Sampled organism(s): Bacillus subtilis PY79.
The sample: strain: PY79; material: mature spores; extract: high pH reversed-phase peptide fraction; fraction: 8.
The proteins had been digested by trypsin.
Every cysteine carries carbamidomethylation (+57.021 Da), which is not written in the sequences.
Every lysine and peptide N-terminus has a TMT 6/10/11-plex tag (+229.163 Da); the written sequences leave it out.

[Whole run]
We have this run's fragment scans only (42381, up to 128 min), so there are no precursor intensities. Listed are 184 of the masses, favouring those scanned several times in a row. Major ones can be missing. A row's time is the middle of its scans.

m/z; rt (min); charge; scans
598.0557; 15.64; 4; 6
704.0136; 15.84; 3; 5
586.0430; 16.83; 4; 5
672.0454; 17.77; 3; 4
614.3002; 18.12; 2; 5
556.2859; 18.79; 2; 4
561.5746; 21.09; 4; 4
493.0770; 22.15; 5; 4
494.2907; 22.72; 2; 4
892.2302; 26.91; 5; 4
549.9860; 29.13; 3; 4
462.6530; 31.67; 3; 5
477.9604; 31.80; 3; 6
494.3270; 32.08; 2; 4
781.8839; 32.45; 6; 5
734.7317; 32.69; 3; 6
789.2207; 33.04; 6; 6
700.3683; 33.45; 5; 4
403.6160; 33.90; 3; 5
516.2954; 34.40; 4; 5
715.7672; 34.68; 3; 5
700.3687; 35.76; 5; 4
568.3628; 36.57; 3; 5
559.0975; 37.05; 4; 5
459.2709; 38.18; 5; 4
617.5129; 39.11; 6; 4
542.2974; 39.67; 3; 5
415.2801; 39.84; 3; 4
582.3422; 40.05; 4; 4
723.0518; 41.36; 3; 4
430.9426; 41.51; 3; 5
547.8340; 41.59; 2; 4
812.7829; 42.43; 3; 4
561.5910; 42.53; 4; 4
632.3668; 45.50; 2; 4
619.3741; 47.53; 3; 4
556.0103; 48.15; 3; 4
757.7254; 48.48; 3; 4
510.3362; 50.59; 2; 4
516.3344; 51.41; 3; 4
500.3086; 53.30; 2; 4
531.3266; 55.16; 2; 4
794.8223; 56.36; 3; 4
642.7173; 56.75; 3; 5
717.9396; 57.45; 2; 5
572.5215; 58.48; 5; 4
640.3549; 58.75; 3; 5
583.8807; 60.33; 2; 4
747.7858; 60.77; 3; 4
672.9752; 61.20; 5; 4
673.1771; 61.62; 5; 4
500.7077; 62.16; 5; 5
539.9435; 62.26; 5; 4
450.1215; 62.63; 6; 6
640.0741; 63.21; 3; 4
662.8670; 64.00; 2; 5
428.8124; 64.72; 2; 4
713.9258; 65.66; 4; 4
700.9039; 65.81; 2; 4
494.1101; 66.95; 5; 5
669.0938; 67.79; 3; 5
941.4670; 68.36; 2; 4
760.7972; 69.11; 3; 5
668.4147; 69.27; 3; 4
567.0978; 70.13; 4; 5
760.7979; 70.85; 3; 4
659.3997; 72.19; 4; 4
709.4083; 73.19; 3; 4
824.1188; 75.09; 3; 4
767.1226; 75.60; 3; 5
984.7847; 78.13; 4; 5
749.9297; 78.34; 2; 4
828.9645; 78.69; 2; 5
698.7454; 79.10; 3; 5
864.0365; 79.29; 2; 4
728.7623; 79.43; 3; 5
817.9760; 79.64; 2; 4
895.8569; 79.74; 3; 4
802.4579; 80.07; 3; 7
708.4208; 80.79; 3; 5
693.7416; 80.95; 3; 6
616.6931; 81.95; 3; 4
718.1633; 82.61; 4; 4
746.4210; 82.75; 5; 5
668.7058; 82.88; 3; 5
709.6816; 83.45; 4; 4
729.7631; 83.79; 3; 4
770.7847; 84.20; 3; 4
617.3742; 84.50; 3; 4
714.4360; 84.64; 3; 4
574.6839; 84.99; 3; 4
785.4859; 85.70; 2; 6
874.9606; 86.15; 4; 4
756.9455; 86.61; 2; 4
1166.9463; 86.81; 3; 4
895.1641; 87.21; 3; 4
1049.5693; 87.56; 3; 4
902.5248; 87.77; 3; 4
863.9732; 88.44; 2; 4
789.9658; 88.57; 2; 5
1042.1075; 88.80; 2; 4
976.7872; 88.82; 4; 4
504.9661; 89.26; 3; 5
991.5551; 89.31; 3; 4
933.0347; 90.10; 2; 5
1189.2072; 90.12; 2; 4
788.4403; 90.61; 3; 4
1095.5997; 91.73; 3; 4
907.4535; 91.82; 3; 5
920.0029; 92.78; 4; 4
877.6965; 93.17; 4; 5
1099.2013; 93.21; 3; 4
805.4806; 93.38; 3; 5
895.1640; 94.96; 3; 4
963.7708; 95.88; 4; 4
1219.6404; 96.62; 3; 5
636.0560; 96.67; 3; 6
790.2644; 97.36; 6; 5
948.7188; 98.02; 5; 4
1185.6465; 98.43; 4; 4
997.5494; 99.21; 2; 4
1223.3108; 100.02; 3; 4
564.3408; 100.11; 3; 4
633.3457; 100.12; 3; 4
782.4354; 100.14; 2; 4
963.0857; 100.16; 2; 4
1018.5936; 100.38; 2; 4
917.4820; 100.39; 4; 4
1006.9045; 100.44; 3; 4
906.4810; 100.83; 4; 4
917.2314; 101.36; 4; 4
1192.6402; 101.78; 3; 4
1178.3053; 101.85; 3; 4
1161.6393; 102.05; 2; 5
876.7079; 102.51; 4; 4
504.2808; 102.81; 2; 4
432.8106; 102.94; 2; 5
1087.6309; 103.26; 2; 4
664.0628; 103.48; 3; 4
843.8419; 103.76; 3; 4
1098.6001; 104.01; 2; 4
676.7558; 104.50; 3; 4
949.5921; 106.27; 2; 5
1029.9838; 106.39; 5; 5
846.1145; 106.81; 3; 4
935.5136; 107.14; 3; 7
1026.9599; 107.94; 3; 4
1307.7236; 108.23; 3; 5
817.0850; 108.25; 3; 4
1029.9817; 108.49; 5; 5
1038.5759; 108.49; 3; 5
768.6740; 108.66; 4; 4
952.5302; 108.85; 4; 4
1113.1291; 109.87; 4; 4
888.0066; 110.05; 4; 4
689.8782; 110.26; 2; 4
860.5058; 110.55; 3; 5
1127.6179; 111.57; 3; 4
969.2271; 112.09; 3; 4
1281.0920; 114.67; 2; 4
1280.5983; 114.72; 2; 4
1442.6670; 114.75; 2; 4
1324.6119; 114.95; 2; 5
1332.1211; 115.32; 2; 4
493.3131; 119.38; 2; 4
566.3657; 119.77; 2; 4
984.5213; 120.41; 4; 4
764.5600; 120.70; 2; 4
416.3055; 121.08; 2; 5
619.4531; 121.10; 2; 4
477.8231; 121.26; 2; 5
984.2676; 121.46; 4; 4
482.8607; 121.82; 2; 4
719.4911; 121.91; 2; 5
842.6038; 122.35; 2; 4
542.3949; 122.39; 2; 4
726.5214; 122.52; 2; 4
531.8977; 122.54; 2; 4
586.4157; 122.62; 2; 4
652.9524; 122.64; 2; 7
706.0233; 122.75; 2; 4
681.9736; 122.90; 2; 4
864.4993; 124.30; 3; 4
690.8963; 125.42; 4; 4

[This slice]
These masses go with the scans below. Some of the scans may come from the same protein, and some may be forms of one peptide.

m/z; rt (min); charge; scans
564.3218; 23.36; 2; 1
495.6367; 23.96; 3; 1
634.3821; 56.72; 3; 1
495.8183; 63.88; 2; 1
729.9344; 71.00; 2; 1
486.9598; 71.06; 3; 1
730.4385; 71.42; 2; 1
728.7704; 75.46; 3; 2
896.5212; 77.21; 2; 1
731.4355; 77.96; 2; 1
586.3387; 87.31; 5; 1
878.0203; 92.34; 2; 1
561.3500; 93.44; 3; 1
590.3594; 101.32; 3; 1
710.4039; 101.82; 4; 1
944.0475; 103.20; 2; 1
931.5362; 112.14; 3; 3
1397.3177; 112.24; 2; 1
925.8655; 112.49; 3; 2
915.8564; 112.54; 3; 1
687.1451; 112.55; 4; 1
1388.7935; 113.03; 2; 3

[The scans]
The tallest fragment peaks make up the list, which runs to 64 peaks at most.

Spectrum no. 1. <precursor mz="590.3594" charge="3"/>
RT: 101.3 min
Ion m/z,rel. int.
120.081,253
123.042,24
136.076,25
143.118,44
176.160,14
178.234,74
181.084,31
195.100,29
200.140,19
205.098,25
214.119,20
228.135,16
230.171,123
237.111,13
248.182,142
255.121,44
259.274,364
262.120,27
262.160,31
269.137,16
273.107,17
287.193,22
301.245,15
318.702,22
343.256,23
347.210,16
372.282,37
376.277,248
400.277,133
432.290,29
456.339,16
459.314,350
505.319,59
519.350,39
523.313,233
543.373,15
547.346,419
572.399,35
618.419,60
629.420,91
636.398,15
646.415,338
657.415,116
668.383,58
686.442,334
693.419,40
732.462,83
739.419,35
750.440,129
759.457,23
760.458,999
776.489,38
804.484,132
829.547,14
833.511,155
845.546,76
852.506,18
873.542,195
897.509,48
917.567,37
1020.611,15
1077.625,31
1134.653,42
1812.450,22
Top candidate: LISNFLLAYEK - 0.99
From: Dynamin-like protein A (dynA, P54159)
Annotation: 120.08 [immonium F], 136.08 [immonium Y], 230.17 [whole tag], 343.26 [b1+], 376.28 [y1+], 456.34 [b2+], 505.32 [y2+], 543.37 [b3+], 629.42 [a4+], 657.42 [b4+], 668.38 [y3+], 739.42 [y4+], 776.49 [a5+], 804.48 [b5+], 852.51 [y5+], 917.57 [b6+]

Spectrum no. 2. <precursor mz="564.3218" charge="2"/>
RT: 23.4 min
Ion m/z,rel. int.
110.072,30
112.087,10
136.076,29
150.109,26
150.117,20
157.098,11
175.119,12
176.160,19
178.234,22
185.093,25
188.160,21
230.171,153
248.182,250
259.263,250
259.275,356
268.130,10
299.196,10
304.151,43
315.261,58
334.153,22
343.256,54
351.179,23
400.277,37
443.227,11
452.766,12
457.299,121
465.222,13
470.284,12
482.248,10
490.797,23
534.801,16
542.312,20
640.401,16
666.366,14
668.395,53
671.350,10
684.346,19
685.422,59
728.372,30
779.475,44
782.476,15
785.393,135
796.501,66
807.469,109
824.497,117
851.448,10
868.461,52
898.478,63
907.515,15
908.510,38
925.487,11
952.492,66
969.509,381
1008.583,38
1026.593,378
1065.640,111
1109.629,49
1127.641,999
Top candidate: LGGPNRPST - 0.99
From: Small, acid-soluble spore protein M (sspM, Q7WY65)
Annotation: 112.09 [immonium R-NH3], 230.17 [whole tag], 304.15 [y3+], 315.26 [a1+], 343.26 [b1+], 400.28 [b2+], 443.23 [y4-NH3+], 452.77 [b7-NH3++], 457.30 [b3+], 640.40 [a5+], 668.40 [b5+], 671.35 [y6+], 728.37 [y7+], 785.39 [y8+], 796.50 [a6+], 807.47 [b6-NH3+], 824.50 [b6+], 1008.58 [b8+], 1127.64 [p+]

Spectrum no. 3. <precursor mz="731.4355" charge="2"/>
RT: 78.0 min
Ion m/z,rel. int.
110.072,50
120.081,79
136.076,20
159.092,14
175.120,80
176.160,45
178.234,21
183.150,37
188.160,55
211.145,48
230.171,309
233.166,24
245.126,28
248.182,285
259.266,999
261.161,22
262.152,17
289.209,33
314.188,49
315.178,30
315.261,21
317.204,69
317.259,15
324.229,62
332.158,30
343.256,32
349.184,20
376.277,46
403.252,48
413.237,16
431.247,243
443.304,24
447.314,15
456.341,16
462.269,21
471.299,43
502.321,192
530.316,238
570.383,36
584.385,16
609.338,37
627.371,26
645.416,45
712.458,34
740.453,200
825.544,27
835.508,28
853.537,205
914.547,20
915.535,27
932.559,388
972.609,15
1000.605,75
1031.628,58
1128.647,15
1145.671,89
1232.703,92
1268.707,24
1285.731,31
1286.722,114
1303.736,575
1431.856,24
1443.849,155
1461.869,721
Top candidate: SNVPILFLSSR - 0.99
From: Sensory transduction protein BceR (bceR, O34951)
Annotation: 120.08 [immonium F], 175.12 [y1+], 230.17 [whole tag], 245.13 [y2-NH3+], 262.15 [y2+], 289.21 [a1+], 317.20 [b1+], 324.23 [int(PIL)], 332.16 [y3-NH3+], 349.18 [y3+], 403.25 [a2+], 413.24 [b2-H2O+], 431.25 [b2+], 462.27 [y4+], 471.30 [int(PILF)], 502.32 [a3+], 530.32 [b3+], 584.39 [int(PILFL)], 609.34 [y5+], 627.37 [b4+], 712.46 [a5+], 740.45 [b5+], 825.54 [a6+], 835.51 [y7+], 853.54 [b6+], 914.55 [y8-H2O+], 915.54 [y8-NH3+], 932.56 [y8+], 972.61 [a7+], 1000.61 [b7+], 1031.63 [y9+], 1128.65 [y10-NH3+], 1145.67 [y10+], 1461.87 [p+]

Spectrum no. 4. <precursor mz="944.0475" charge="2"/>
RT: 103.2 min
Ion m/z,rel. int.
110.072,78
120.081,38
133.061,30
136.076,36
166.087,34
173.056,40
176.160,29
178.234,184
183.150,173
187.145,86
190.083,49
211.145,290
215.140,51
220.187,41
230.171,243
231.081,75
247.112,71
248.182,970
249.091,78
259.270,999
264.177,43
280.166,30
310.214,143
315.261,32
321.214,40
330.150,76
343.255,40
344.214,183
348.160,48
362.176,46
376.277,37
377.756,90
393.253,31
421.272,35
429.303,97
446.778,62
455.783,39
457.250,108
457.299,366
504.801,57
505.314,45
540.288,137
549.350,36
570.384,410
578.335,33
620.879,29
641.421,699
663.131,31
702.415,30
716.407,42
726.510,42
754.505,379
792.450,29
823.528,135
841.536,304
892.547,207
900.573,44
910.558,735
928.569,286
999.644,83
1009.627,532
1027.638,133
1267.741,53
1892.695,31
Top candidate: NIIALSSVPLVM(ox)TLGN - 0.98
From: Bacillibactin exporter (ymfD, O31762)
Annotation: 133.06 [y1+], 173.06 [y2-NH3+], 183.15 [int(PL-CO)], 187.15 [int(TL-CO)], 190.08 [y2+], 211.15 [int(PL)], 215.14 [int(TL)], 230.17 [whole tag], 231.08 [int(M(ox)T-H2O)], 247.11 [int(VM(ox))], 249.09 [int(M(ox)T)], 310.21 [int(VPL)], 330.15 [int(VM(ox)T-H2O)], 344.21 [b1+], 348.16 [int(VM(ox)T)], 362.18 [int(M(ox)TL)], 429.30 [a2+], 457.25 [int(PLVM(ox))], 457.30 [b2+], 570.38 [b3+], 641.42 [b4+], 726.51 [a5+], 754.51 [b5+], 823.53 [b6-H2O+], 841.54 [b6+], 900.57 [a7+], 910.56 [b7-H2O+], 928.57 [b7+], 999.64 [a8+], 1009.63 [b8-H2O+], 1027.64 [b8+]

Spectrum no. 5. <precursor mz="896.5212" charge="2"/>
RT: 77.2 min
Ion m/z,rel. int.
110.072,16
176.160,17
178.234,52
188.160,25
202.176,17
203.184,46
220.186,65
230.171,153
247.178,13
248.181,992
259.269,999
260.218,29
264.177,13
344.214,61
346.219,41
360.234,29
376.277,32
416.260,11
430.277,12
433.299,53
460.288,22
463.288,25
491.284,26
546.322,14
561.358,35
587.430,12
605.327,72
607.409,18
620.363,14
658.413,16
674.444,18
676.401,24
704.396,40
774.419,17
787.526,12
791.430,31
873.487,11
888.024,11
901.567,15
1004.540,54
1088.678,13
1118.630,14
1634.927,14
Top candidate: NFNVSVNILQGK selected as M+1 - 0.90
From: Methionine import ATP-binding protein MetN (metN, O32169)
Annotation: 230.17 [whole tag], 344.21 [b1+], 376.28 [y1+], 433.30 [y2+], 463.29 [a2+], 491.28 [b2+], 561.36 [y3+], 605.33 [b3+], 674.44 [y4+], 676.40 [a4+], 704.40 [b4+], 787.53 [y5+], 791.43 [b5+], 901.57 [y6+], 1004.54 [b7+]

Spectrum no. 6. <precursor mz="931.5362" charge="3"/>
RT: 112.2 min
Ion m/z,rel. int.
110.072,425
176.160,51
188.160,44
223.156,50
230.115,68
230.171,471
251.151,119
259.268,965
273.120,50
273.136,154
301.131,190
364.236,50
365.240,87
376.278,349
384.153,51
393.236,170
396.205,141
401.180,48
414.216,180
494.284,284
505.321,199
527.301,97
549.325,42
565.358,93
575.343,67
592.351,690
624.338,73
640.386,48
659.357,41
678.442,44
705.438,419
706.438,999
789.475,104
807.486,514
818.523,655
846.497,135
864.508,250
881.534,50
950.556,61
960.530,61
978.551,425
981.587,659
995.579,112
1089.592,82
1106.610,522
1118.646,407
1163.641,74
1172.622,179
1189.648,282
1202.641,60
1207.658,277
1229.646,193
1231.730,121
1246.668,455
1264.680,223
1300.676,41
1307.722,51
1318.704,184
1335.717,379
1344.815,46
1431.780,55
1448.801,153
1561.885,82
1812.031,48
Top candidate: YTVLTGNQTGALLLHYLLSEK - 0.99
From: Phosphoglucomutase (pgcA, P18159)
Annotation: 110.07 [immonium H], 223.16 [int(LH-CO)], 230.12 [int(QT)], 230.17 [whole tag], 251.15 [int(LH)], 273.12 [int(TGN)], 273.14 [int(HY-CO)], 301.13 [int(HY)], 364.24 [int(LLH)], 365.24 [a1+], 376.28 [y1+], 393.24 [b1+], 401.18 [int(TGNQ)], 414.22 [int(LHY)], 494.28 [b2+], 505.32 [y2+], 527.30 [int(LLHY)], 565.36 [a3+], 575.34 [b3-H2O+], 592.35 [y3+], 678.44 [a4+], 705.44 [y4+], 706.44 [b4+], 789.48 [b5-H2O+], 807.49 [b5+], 818.52 [y5+], 846.50 [b6-H2O+], 864.51 [b6+], 950.56 [a7+], 978.55 [b7+], 981.59 [y6+], 1089.59 [b8-NH3+], 1106.61 [b8+], 1118.65 [y7+], 1189.65 [b9-H2O+], 1207.66 [b9+], 1231.73 [y8+], 1246.67 [b10-H2O+], 1264.68 [b10+], 1307.72 [a11+], 1335.72 [b11+], 1344.82 [y9+], 1431.78 [b12-NH3+], 1448.80 [b12+], 1561.89 [b13+], 1812.03 [b15+]

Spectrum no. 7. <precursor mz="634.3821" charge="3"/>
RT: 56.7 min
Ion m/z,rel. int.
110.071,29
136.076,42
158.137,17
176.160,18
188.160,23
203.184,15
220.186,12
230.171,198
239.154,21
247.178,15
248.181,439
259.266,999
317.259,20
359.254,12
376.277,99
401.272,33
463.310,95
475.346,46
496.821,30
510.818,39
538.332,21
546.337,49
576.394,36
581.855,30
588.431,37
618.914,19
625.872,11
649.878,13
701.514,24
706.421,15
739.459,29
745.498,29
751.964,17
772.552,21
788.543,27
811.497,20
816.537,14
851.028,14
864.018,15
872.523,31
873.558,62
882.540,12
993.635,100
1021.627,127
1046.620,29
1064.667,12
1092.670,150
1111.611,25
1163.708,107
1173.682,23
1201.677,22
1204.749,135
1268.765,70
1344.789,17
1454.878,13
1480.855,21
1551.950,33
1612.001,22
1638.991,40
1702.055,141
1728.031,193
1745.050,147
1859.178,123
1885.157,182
Top candidate: KASAGFAAYISK - 0.90
From: Phosphoglucomutase (pgcA, P18159)
Annotation: 136.08 [immonium Y], 230.17 [whole tag], 359.25 [y1-NH3+], 376.28 [y1+], 463.31 [y2+], 510.82 [b6++], 546.34 [b7++], 576.39 [y3+], 581.86 [b8++], 739.46 [y4+], 745.50 [b3+], 788.54 [a4+], 816.54 [b4+], 873.56 [b5+]

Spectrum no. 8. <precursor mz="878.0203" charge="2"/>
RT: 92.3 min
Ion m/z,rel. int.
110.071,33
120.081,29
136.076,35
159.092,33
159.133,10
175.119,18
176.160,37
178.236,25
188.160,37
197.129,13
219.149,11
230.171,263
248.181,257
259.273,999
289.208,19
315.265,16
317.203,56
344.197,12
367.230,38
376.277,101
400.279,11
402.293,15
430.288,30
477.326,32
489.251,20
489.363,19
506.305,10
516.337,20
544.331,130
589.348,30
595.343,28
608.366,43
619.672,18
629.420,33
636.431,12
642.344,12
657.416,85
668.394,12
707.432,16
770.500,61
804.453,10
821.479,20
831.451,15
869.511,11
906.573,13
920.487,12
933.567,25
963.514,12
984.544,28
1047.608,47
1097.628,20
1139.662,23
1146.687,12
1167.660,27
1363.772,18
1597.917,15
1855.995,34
Top candidate: SLNLLYNVMTK selected as M+1 - 0.99
From: D-alanine aminotransferase (dat, O07597)
Annotation: 136.08 [immonium Y], 230.17 [whole tag], 289.21 [a1+], 317.20 [b1+], 376.28 [y1+], 402.29 [a2+], 430.29 [b2+], 477.33 [y2+], 516.34 [a3+], 544.33 [b3+], 608.37 [y3+], 629.42 [a4+], 657.42 [b4+], 707.43 [y4+], 770.50 [b5+], 804.45 [y5-NH3+], 821.48 [y5+], 933.57 [b6+], 984.54 [y6+], 1047.61 [b7+], 1097.63 [y7+], 1146.69 [b8+]

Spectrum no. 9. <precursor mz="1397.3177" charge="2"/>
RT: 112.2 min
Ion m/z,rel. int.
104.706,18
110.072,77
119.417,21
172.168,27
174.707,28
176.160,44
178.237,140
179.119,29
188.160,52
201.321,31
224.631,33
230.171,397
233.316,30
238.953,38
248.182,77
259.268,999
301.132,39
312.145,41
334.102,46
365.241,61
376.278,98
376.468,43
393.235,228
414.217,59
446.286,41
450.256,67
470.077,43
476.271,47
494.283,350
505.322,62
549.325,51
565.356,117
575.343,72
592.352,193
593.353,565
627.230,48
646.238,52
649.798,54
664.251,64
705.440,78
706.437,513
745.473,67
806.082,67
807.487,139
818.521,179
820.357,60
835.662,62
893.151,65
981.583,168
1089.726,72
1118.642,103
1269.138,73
Top candidate: YTVLTGNQTGALLLHYLLSEK selected as M+1 - 0.85 / none of these - 0.15
From: Phosphoglucomutase (pgcA, P18159)
Annotation: 110.07 [immonium H], 230.17 [whole tag], 301.13 [int(HY)], 365.24 [a1+], 376.28 [y1+], 393.24 [b1+], 414.22 [int(LHY)], 476.27 [b2-H2O+], 494.28 [b2+], 505.32 [y2+], 565.36 [a3+], 575.34 [b3-H2O+], 592.35 [y3+], 593.35 [b3+], 705.44 [y4+], 706.44 [b4+], 807.49 [b5+], 818.52 [y5+], 981.58 [y6+], 1118.64 [y7+]

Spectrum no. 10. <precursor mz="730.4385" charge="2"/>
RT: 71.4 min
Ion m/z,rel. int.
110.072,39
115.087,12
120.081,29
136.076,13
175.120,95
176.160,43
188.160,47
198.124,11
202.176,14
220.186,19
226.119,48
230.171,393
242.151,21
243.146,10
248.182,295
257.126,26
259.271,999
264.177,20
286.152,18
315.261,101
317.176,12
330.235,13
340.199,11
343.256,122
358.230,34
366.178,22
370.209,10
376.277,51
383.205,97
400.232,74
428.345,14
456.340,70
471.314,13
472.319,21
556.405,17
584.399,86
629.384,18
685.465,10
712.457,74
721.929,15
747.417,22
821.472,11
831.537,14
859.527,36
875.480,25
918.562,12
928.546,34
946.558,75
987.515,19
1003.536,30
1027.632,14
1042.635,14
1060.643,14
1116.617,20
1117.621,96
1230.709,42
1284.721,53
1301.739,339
Top candidate: LLQQFSIPQR selected as M+1 - 0.99
From: Putative triphosphatase YjbK (yjbK, O31609)
Annotation: 120.08 [immonium F], 175.12 [y1+], 230.17 [whole tag], 286.15 [y2-NH3+], 315.26 [a1+], 343.26 [b1+], 370.21 [int(LQQ)], 383.21 [y3-NH3+], 400.23 [y3+], 428.35 [a2+], 456.34 [b2+], 556.41 [a3+], 584.40 [b3+], 712.46 [b4+], 747.42 [y6+], 831.54 [a5+], 859.53 [b5+], 875.48 [y7+], 918.56 [a6+], 928.55 [b6-H2O+], 946.56 [b6+], 1003.54 [y8+], 1116.62 [y9+], 1117.62 [y9+ iso1]

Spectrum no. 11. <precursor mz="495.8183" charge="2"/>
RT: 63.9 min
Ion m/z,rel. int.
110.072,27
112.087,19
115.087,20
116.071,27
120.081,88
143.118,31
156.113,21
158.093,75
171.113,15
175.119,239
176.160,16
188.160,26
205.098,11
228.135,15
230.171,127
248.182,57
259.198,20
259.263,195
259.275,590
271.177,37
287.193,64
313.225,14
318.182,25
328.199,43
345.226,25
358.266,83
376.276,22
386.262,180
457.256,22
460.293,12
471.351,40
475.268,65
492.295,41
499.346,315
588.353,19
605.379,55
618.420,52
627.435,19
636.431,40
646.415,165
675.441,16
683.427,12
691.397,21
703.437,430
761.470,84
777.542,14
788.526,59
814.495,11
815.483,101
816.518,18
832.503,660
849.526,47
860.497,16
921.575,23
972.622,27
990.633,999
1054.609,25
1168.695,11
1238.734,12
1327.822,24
Top candidate: GVLFGLR - 0.99
From: D-alanine aminotransferase (dat, O07597)
Annotation: 112.09 [immonium R-NH3], 120.08 [immonium F], 158.09 [y1-NH3+], 175.12 [y1+], 230.17 [whole tag], 259.20 [a1+], 271.18 [y2-NH3+], 287.19 [b1+], 318.18 [int(LFG)], 328.20 [y3-NH3+], 345.23 [y3+], 358.27 [a2+], 386.26 [b2+], 471.35 [a3+], 475.27 [y4-NH3+], 492.30 [y4+], 499.35 [b3+], 588.35 [y5-NH3+], 605.38 [y5+], 618.42 [a4+], 646.42 [b4+], 675.44 [a5+], 703.44 [b5+], 788.53 [a6+], 816.52 [b6+], 990.63 [p+]

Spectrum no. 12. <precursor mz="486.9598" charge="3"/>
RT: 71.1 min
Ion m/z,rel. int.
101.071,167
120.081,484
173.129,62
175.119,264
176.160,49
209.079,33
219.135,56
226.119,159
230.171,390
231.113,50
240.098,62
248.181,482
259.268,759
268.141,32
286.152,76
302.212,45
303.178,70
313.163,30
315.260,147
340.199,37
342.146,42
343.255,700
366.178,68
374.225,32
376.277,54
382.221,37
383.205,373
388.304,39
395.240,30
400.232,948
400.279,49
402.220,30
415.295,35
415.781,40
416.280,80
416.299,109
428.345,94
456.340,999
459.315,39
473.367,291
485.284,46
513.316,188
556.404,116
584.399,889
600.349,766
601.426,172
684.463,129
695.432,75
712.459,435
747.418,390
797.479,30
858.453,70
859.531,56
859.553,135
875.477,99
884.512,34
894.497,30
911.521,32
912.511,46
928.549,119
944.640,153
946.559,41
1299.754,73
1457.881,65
Top candidate: LLQQFSIPQR - 0.99
From: Putative triphosphatase YjbK (yjbK, O31609)
Annotation: 101.07 [immonium Q], 120.08 [immonium F], 175.12 [y1+], 226.12 [int(PQ)], 230.17 [whole tag], 286.15 [y2-NH3+], 303.18 [y2+], 315.26 [a1+], 343.26 [b1+], 382.22 [y3-H2O+], 383.21 [y3-NH3+], 400.23 [y3+], 428.35 [a2+], 456.34 [b2+], 513.32 [y4+], 556.40 [a3+], 584.40 [b3+], 600.35 [y5+], 684.46 [a4+], 695.43 [b4-NH3+], 712.46 [b4+], 747.42 [y6+], 858.45 [y7-NH3+], 859.53 [b5+], 875.48 [y7+], 928.55 [b6-H2O+], 946.56 [b6+]

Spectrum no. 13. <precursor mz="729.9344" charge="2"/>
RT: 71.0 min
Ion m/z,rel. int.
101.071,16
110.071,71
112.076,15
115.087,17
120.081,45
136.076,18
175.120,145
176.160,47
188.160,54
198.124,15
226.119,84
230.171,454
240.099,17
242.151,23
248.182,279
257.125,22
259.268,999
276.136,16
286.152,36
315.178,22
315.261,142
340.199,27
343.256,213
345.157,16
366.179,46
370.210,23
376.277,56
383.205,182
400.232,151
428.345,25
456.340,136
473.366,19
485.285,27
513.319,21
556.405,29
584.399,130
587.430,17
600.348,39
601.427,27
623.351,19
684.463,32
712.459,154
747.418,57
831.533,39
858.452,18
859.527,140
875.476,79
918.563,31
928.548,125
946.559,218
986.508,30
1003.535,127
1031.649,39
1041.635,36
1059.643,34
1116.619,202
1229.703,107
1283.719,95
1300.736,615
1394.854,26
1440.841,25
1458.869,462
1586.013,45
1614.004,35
Same neutral mass as scan 12, in a different charge state and at about the same time. The peaks in common include scan 12's b5+, b6+, y1+, y3+, y4+, y5+, y6+ and y7+.
Top candidate: LLQQFSIPQR - 0.99
From: Putative triphosphatase YjbK (yjbK, O31609)
Annotation: 101.07 [immonium Q], 120.08 [immonium F], 175.12 [y1+], 230.17 [whole tag], 286.15 [y2-NH3+], 315.26 [a1+], 343.26 [b1+], 370.21 [int(LQQ)], 383.21 [y3-NH3+], 400.23 [y3+], 428.35 [a2+], 456.34 [b2+], 513.32 [y4+], 556.41 [a3+], 584.40 [b3+], 600.35 [y5+], 684.46 [a4+], 712.46 [b4+], 747.42 [y6+], 831.53 [a5+], 858.45 [y7-NH3+], 859.53 [b5+], 875.48 [y7+], 918.56 [a6+], 928.55 [b6-H2O+], 946.56 [b6+], 986.51 [y8-NH3+], 1003.54 [y8+], 1031.65 [a7+], 1041.64 [b7-H2O+], 1059.64 [b7+], 1116.62 [y9+], 1458.87 [p+]

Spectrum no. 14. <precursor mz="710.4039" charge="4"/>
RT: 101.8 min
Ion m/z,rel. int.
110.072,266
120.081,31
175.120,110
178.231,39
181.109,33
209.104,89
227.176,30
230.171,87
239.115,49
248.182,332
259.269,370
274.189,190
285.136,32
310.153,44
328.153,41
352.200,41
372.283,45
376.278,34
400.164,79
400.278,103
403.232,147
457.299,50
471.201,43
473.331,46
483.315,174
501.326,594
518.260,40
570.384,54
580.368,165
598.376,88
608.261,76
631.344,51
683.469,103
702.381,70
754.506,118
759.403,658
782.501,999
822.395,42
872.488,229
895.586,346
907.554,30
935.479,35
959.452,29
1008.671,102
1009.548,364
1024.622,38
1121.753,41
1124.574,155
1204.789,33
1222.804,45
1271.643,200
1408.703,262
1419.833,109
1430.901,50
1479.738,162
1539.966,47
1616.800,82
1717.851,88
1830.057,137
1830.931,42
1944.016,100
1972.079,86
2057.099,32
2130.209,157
Top candidate: GLTPLAILLTHAHFDHIGALDEVR - 0.99
From: Probable metallo-hydrolase YqgX (yqgX, P54501)
Annotation: 110.07 [immonium H], 120.08 [immonium F], 175.12 [y1+], 181.11 [int(HA-CO)], 209.10 [int(HA)], 227.18 [int(IL)], 230.17 [whole tag], 239.12 [int(TH)], 274.19 [y2+], 285.14 [int(HF)], 310.15 [int(THA)], 352.20 [int(LTH)], 372.28 [a2+], 400.16 [int(HFD)], 400.28 [b2+], 403.23 [y3+], 471.20 [int(AHFD)], 473.33 [a3+], 483.32 [b3-H2O+], 501.33 [b3+], 518.26 [y4+], 570.38 [a4+], 580.37 [b4-H2O+], 598.38 [b4+], 631.34 [y5+], 702.38 [y6+], 754.51 [a6+], 759.40 [y7+], 782.50 [b6+], 872.49 [y8+], 895.59 [b7+], 1008.67 [b8+], 1009.55 [y9+], 1121.75 [b9+], 1124.57 [y10+], 1204.79 [b10-H2O+], 1222.80 [b10+], 1271.64 [y11+], 1408.70 [y12+], 1430.90 [b12+], 1479.74 [y13+], 1616.80 [y14+], 1717.85 [y15+], 1830.06 [b15+], 1830.93 [y16+], 1944.02 [y17+], 2057.10 [y18+]

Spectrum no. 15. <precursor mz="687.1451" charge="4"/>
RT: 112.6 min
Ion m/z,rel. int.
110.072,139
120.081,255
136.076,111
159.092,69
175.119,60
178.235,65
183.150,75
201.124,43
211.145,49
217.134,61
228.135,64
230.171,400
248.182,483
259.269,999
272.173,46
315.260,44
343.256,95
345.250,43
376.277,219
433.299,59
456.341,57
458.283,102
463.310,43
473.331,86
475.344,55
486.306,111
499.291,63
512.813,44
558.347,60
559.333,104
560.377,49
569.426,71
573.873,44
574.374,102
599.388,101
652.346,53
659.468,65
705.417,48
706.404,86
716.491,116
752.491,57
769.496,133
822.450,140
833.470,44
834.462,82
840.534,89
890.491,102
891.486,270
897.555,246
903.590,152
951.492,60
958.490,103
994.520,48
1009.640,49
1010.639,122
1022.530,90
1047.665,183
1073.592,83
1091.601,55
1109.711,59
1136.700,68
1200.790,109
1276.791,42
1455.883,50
Top candidate: LNTFQGISIVANTM(ox)LGAGLLTLPR - 0.99
From: Spore germination protein A2 (gerAB, P07869)
Annotation: 120.08 [immonium F], 175.12 [y1+], 230.17 [whole tag], 272.17 [y2+], 315.26 [a1+], 343.26 [b1+], 486.31 [y4+], 558.35 [b3+], 599.39 [y5+], 705.42 [b4+], 769.50 [y7+], 833.47 [b5+], 840.53 [y8+], 890.49 [b6+], 897.56 [y9+], 1010.64 [y10+], 1073.59 [b8-NH3+]

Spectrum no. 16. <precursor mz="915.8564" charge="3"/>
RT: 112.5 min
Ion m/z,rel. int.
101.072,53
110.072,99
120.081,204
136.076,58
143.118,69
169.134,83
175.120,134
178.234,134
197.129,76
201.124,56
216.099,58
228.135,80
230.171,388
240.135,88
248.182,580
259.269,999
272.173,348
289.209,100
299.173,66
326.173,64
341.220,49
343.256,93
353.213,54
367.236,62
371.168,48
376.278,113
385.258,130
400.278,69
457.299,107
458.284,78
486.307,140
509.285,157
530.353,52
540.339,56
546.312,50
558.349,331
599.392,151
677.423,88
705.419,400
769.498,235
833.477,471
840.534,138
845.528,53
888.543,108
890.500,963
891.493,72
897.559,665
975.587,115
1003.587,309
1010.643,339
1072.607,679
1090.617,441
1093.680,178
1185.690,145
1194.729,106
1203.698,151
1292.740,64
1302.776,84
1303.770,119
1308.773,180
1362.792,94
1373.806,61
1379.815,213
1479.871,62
Same neutral mass as scan 15, at another charge and at about the same time. Recurring here: that scan's y1+, y2+, y4+, y5+, y7+, y8+, y9+ and y10+.
Top candidate: LNTFQGISIVANTM(ox)LGAGLLTLPR - 0.99
From: Spore germination protein A2 (gerAB, P07869)
Annotation: 101.07 [immonium Q], 120.08 [immonium F], 175.12 [y1+], 201.12 [int(IS)], 216.10 [int(NT)], 230.17 [whole tag], 272.17 [y2+], 299.17 [int(QGI)], 343.26 [b1+], 385.26 [y3+], 457.30 [b2+], 486.31 [y4+], 530.35 [a3+], 540.34 [b3-H2O+], 558.35 [b3+], 599.39 [y5+], 677.42 [a4+], 705.42 [b4+], 769.50 [y7+], 833.48 [b5+], 840.53 [y8+], 890.50 [b6+], 897.56 [y9+], 975.59 [a7+], 1003.59 [b7+], 1010.64 [y10+], 1072.61 [b8-H2O+], 1090.62 [b8+], 1093.68 [y11-CH4SO+], 1185.69 [b9-H2O+], 1194.73 [y12-CH4SO+], 1203.70 [b9+], 1302.78 [b10+], 1303.77 [b10+ iso1], 1308.77 [y13-CH4SO+], 1373.81 [b11+], 1379.82 [y14-CH4SO+]

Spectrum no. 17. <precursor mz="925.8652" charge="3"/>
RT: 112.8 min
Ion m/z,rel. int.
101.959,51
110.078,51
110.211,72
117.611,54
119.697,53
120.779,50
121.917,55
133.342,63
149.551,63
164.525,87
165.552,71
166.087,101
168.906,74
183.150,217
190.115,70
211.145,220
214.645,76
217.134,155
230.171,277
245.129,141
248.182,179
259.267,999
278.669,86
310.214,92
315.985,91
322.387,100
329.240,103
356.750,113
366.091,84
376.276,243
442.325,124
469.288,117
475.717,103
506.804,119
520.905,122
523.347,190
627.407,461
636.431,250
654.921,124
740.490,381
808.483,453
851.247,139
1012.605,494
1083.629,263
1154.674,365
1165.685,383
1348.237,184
Top candidate: VLQGIGSAGAAPIVM(ox)PFIGDLFK - 0.99
From: Bacillibactin exporter (ymfD, O31762)
Annotation: 183.15 [int(PI-CO)], 211.15 [int(PI)], 217.13 [int(PF-CO)], 230.17 [whole tag], 245.13 [int(PF)], 310.21 [int(PIV)], 329.24 [b1+], 376.28 [y1+], 442.33 [b2+], 523.35 [y2+], 627.41 [b4+], 636.43 [y3+], 740.49 [b5+], 808.48 [y5+], 1012.61 [b9+], 1154.67 [b11+], 1165.69 [y8+]

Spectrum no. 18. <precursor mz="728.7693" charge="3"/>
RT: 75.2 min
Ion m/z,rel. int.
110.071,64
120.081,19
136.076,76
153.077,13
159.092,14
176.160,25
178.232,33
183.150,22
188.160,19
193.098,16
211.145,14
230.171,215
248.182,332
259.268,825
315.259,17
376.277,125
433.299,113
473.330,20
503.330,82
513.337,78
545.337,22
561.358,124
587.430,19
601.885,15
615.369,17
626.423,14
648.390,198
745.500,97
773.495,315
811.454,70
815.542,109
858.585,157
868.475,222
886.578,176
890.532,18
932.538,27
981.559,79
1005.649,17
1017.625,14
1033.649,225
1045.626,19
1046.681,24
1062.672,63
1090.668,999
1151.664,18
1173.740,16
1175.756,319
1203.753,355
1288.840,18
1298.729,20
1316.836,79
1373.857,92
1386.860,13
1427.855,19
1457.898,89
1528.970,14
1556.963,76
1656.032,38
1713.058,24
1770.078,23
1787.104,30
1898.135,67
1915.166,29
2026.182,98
Top candidate: KGEIFGIIGYSGAGK - 0.99
From: Methionine import ATP-binding protein MetN (metN, O32169)
Annotation: 120.08 [immonium F], 136.08 [immonium Y], 230.17 [whole tag], 376.28 [y1+], 433.30 [y2+], 561.36 [y4+], 587.43 [b1+], 648.39 [y5+], 745.50 [a3+], 773.50 [b3+], 811.45 [y6+], 858.59 [a4+], 868.48 [y7+], 886.58 [b4+], 981.56 [y8+], 1005.65 [a5+], 1033.65 [b5+], 1062.67 [a6+], 1090.67 [b6+], 1151.66 [y10+], 1175.76 [a7+], 1203.75 [b7+], 1288.84 [a8+], 1298.73 [y11+], 1316.84 [b8+], 1373.86 [b9+]

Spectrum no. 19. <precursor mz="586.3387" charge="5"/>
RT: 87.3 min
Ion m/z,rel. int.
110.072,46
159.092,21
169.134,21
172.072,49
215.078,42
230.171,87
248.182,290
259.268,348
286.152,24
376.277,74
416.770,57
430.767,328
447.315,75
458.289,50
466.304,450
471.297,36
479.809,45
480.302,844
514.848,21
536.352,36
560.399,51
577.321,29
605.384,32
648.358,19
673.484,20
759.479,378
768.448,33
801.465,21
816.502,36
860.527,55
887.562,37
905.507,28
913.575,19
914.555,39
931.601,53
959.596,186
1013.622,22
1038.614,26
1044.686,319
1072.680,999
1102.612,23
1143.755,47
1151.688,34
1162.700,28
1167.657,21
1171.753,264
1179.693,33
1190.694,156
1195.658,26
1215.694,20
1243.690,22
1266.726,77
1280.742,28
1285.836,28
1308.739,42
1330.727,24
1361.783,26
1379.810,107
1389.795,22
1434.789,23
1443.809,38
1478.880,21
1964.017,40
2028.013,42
Top candidate: none found

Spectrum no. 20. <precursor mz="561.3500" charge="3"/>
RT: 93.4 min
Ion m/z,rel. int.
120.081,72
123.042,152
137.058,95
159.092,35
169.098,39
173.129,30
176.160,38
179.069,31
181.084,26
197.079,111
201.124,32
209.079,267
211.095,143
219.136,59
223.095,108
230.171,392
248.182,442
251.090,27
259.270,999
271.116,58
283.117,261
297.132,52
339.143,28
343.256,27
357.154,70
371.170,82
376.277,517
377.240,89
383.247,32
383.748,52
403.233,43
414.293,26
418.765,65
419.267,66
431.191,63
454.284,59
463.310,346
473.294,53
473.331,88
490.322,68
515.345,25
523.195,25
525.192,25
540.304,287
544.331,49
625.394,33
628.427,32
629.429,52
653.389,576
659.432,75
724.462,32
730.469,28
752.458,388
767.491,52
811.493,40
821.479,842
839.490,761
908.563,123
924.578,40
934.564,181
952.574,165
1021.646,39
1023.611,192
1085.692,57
Top candidate: FYLVSLAVPSK - 0.99
From: Thiamine-monophosphate kinase (thiL, O05514)
Annotation: 120.08 [immonium F], 173.13 [int(SL-CO)], 201.12 [int(SL)], 230.17 [whole tag], 376.28 [y1+], 377.24 [b1+], 463.31 [y2+], 540.30 [b2+], 625.39 [a3+], 653.39 [b3+], 659.43 [y4+], 724.46 [a4+], 730.47 [y5+], 752.46 [b4+], 811.49 [a5+], 821.48 [b5-H2O+], 839.49 [b5+], 924.58 [a6+], 934.56 [b6-H2O+], 952.57 [b6+], 1023.61 [b7+]

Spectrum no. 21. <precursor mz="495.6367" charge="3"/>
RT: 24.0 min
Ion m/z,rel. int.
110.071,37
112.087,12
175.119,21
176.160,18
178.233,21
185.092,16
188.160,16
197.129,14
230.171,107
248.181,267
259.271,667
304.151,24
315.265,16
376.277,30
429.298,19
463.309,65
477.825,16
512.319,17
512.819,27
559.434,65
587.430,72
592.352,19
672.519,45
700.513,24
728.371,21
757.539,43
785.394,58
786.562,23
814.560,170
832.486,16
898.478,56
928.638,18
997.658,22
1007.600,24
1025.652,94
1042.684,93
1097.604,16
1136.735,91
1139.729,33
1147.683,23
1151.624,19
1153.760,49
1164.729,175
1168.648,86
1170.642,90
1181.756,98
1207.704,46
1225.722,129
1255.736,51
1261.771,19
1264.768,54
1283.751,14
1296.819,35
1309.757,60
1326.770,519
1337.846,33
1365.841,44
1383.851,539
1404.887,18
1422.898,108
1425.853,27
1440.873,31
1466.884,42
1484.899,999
Compared with scan 2, the neutral mass is about 357.26 Da heavier. Shared peaks include that scan's y3+, y7+ and y8+. Moved by the same mass: scan 2's b1+ to 700.51 (b2+ here), b2+ to 757.54 (b3+ here), b3+ to 814.56 (b4+ here), b5+ to 1025.65 (b6+ here), b6+ to 1181.76 (b7+ here).
Top candidate: KLGGPNRPST - 0.99
From: Small, acid-soluble spore protein M (sspM, Q7WY65)
Annotation: 112.09 [immonium R-NH3], 230.17 [whole tag], 304.15 [y3+], 559.43 [a1+], 587.43 [b1+], 672.52 [a2+], 700.51 [b2+], 728.37 [y7+], 757.54 [b3+], 785.39 [y8+], 786.56 [a4+], 814.56 [b4+], 898.48 [y9+], 997.66 [a6+], 1025.65 [b6+], 1153.76 [a7+], 1164.73 [b7-NH3+], 1181.76 [b7+], 1261.77 [b8-NH3+], 1337.85 [a9+], 1365.84 [b9+], 1484.90 [p+]

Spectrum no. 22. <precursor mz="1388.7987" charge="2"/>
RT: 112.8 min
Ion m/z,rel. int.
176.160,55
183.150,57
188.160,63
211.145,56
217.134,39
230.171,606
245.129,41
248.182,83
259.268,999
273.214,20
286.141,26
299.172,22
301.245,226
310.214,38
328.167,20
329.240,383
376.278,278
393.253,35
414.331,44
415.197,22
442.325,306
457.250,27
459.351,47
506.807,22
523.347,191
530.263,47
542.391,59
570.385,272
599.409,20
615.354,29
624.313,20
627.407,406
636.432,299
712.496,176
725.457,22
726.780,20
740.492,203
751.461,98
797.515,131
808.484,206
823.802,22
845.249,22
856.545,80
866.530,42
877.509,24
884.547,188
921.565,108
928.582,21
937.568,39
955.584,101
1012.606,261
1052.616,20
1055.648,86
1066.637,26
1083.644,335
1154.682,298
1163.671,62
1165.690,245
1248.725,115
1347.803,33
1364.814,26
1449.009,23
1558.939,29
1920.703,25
Top candidate: VLQGIGSAGAAPIVM(ox)PFIGDLFK selected as M+1 - 0.99
From: Bacillibactin exporter (ymfD, O31762)
Annotation: 183.15 [int(PI-CO)], 211.15 [int(PI)], 217.13 [int(PF-CO)], 230.17 [whole tag], 245.13 [int(PF)], 286.14 [int(IGD)], 299.17 [int(LQG)], 301.25 [a1+], 310.21 [int(PIV)], 329.24 [b1+], 376.28 [y1+], 414.33 [a2+], 442.33 [b2+], 457.25 [int(PIVM(ox))], 523.35 [y2+], 530.26 [int(PFIGD)], 542.39 [a3+], 570.39 [b3+], 599.41 [a4+], 627.41 [b4+], 636.43 [y3+], 712.50 [a5+], 740.49 [b5+], 751.46 [y4+], 797.52 [b6+], 808.48 [y5+], 866.53 [b7-H2O+], 884.55 [b7+], 921.57 [y6+], 937.57 [b8-H2O+], 955.58 [b8+], 1012.61 [b9+], 1055.65 [a10+], 1083.64 [b10+], 1154.68 [b11+], 1165.69 [y8+], 1248.73 [y9-CH4SO+], 1347.80 [b13-NH3+], 1364.81 [b13+]

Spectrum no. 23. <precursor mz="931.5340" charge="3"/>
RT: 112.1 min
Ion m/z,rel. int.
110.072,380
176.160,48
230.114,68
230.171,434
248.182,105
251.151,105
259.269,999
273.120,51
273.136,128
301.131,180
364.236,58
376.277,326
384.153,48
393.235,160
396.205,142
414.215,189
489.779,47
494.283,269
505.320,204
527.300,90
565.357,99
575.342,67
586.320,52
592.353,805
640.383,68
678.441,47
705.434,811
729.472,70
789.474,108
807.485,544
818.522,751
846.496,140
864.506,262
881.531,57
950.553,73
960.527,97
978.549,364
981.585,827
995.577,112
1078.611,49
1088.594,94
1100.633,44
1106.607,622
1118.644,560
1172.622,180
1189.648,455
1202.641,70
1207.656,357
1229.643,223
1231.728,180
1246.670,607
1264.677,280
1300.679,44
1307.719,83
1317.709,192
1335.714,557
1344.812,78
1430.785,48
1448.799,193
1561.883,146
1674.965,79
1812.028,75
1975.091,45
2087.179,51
Same precursor as scan 6 and at about the same time. The peaks in common include scan 6's y2+, y3+, y4+, y5+, y6+, y7+, y8+ and y9+.
Top candidate: YTVLTGNQTGALLLHYLLSEK - 0.99
From: Phosphoglucomutase (pgcA, P18159)
Annotation: 110.07 [immonium H], 230.11 [int(QT)], 230.17 [whole tag], 251.15 [int(LH)], 273.12 [int(TGN)], 273.14 [int(HY-CO)], 301.13 [int(HY)], 364.24 [int(LLH)], 376.28 [y1+], 393.24 [b1+], 414.22 [int(LHY)], 494.28 [b2+], 505.32 [y2+], 527.30 [int(LLHY)], 565.36 [a3+], 575.34 [b3-H2O+], 592.35 [y3+], 705.43 [y4+], 789.47 [b5-H2O+], 807.49 [b5+], 818.52 [y5+], 846.50 [b6-H2O+], 864.51 [b6+], 950.55 [a7+], 978.55 [b7+], 981.59 [y6+], 1078.61 [a8+], 1088.59 [b8-H2O+], 1100.63 [y18++], 1106.61 [b8+], 1118.64 [y7+], 1189.65 [b9-H2O+], 1207.66 [b9+], 1231.73 [y8+], 1246.67 [b10-H2O+], 1264.68 [b10+], 1307.72 [a11+], 1317.71 [b11-H2O+], 1335.71 [b11+], 1344.81 [y9+], 1430.79 [b12-H2O+], 1448.80 [b12+], 1561.88 [b13+], 1674.97 [b14+], 1812.03 [b15+], 1975.09 [b16+], 2087.18 [y17+]

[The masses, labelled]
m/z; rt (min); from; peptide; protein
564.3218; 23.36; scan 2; LGGPNRPST; sspM
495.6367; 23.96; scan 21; KLGGPNRPST; sspM
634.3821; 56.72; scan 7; KASAGFAAYISK; pgcA
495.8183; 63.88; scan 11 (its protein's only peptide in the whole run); GVLFGLR; dat (rests on one peptide)
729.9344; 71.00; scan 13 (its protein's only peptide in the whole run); LLQQFSIPQR; yjbK (rests on one peptide)
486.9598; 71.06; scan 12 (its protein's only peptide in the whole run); LLQQFSIPQR; yjbK (rests on one peptide)
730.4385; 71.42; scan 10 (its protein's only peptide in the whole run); LLQQFSIPQR selected as M+1; yjbK (rests on one peptide)
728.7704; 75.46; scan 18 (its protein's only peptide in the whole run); KGEIFGIIGYSGAGK; metN (rests on one peptide)
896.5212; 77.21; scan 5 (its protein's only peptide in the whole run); NFNVSVNILQGK selected as M+1; metN (rests on one peptide)
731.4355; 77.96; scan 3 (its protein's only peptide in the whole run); SNVPILFLSSR; bceR (rests on one peptide)
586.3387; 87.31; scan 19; unknown; -
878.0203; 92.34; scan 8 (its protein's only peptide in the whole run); SLNLLYNVMTK selected as M+1; dat (rests on one peptide)
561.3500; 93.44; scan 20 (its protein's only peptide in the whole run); FYLVSLAVPSK; thiL (rests on one peptide)
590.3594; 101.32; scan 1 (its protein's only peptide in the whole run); LISNFLLAYEK; dynA (rests on one peptide)
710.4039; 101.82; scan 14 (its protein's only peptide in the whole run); GLTPLAILLTHAHFDHIGALDEVR; yqgX (rests on one peptide)
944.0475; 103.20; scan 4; NIIALSSVPLVM(ox)TLGN; ymfD
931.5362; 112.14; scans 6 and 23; YTVLTGNQTGALLLHYLLSEK; pgcA
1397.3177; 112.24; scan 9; YTVLTGNQTGALLLHYLLSEK selected as M+1; pgcA
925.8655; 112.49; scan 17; VLQGIGSAGAAPIVM(ox)PFIGDLFK; ymfD
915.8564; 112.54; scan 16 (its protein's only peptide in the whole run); LNTFQGISIVANTM(ox)LGAGLLTLPR; gerAB (rests on one peptide)
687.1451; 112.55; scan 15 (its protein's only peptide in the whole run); LNTFQGISIVANTM(ox)LGAGLLTLPR; gerAB (rests on one peptide)
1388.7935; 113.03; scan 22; VLQGIGSAGAAPIVM(ox)PFIGDLFK selected as M+1; ymfD

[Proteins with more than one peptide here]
- Scans 2 and 21: 2 peptides of Small, acid-soluble spore protein M (sspM, Q7WY65). These scans cover residues 25-34 of its 34 residues.
- Scans 4, 17 and 22: 2 peptides of Bacillibactin exporter (ymfD, O31762). These scans cover residues 3-18 and 103-125 of its 402 residues.
- Scans 5 and 18: 2 peptides of Methionine import ATP-binding protein MetN (metN, O32169). These scans cover residues 30-44 and 287-298 of its 341 residues.
- Scans 6, 7, 9 and 23: 2 peptides of Phosphoglucomutase (pgcA, P18159). These scans cover residues 67-78 and 320-340 of its 581 residues.
- Scans 8 and 11: 2 peptides of D-alanine aminotransferase (dat, O07597). These scans cover residues 39-45 and 145-155 of its 282 residues.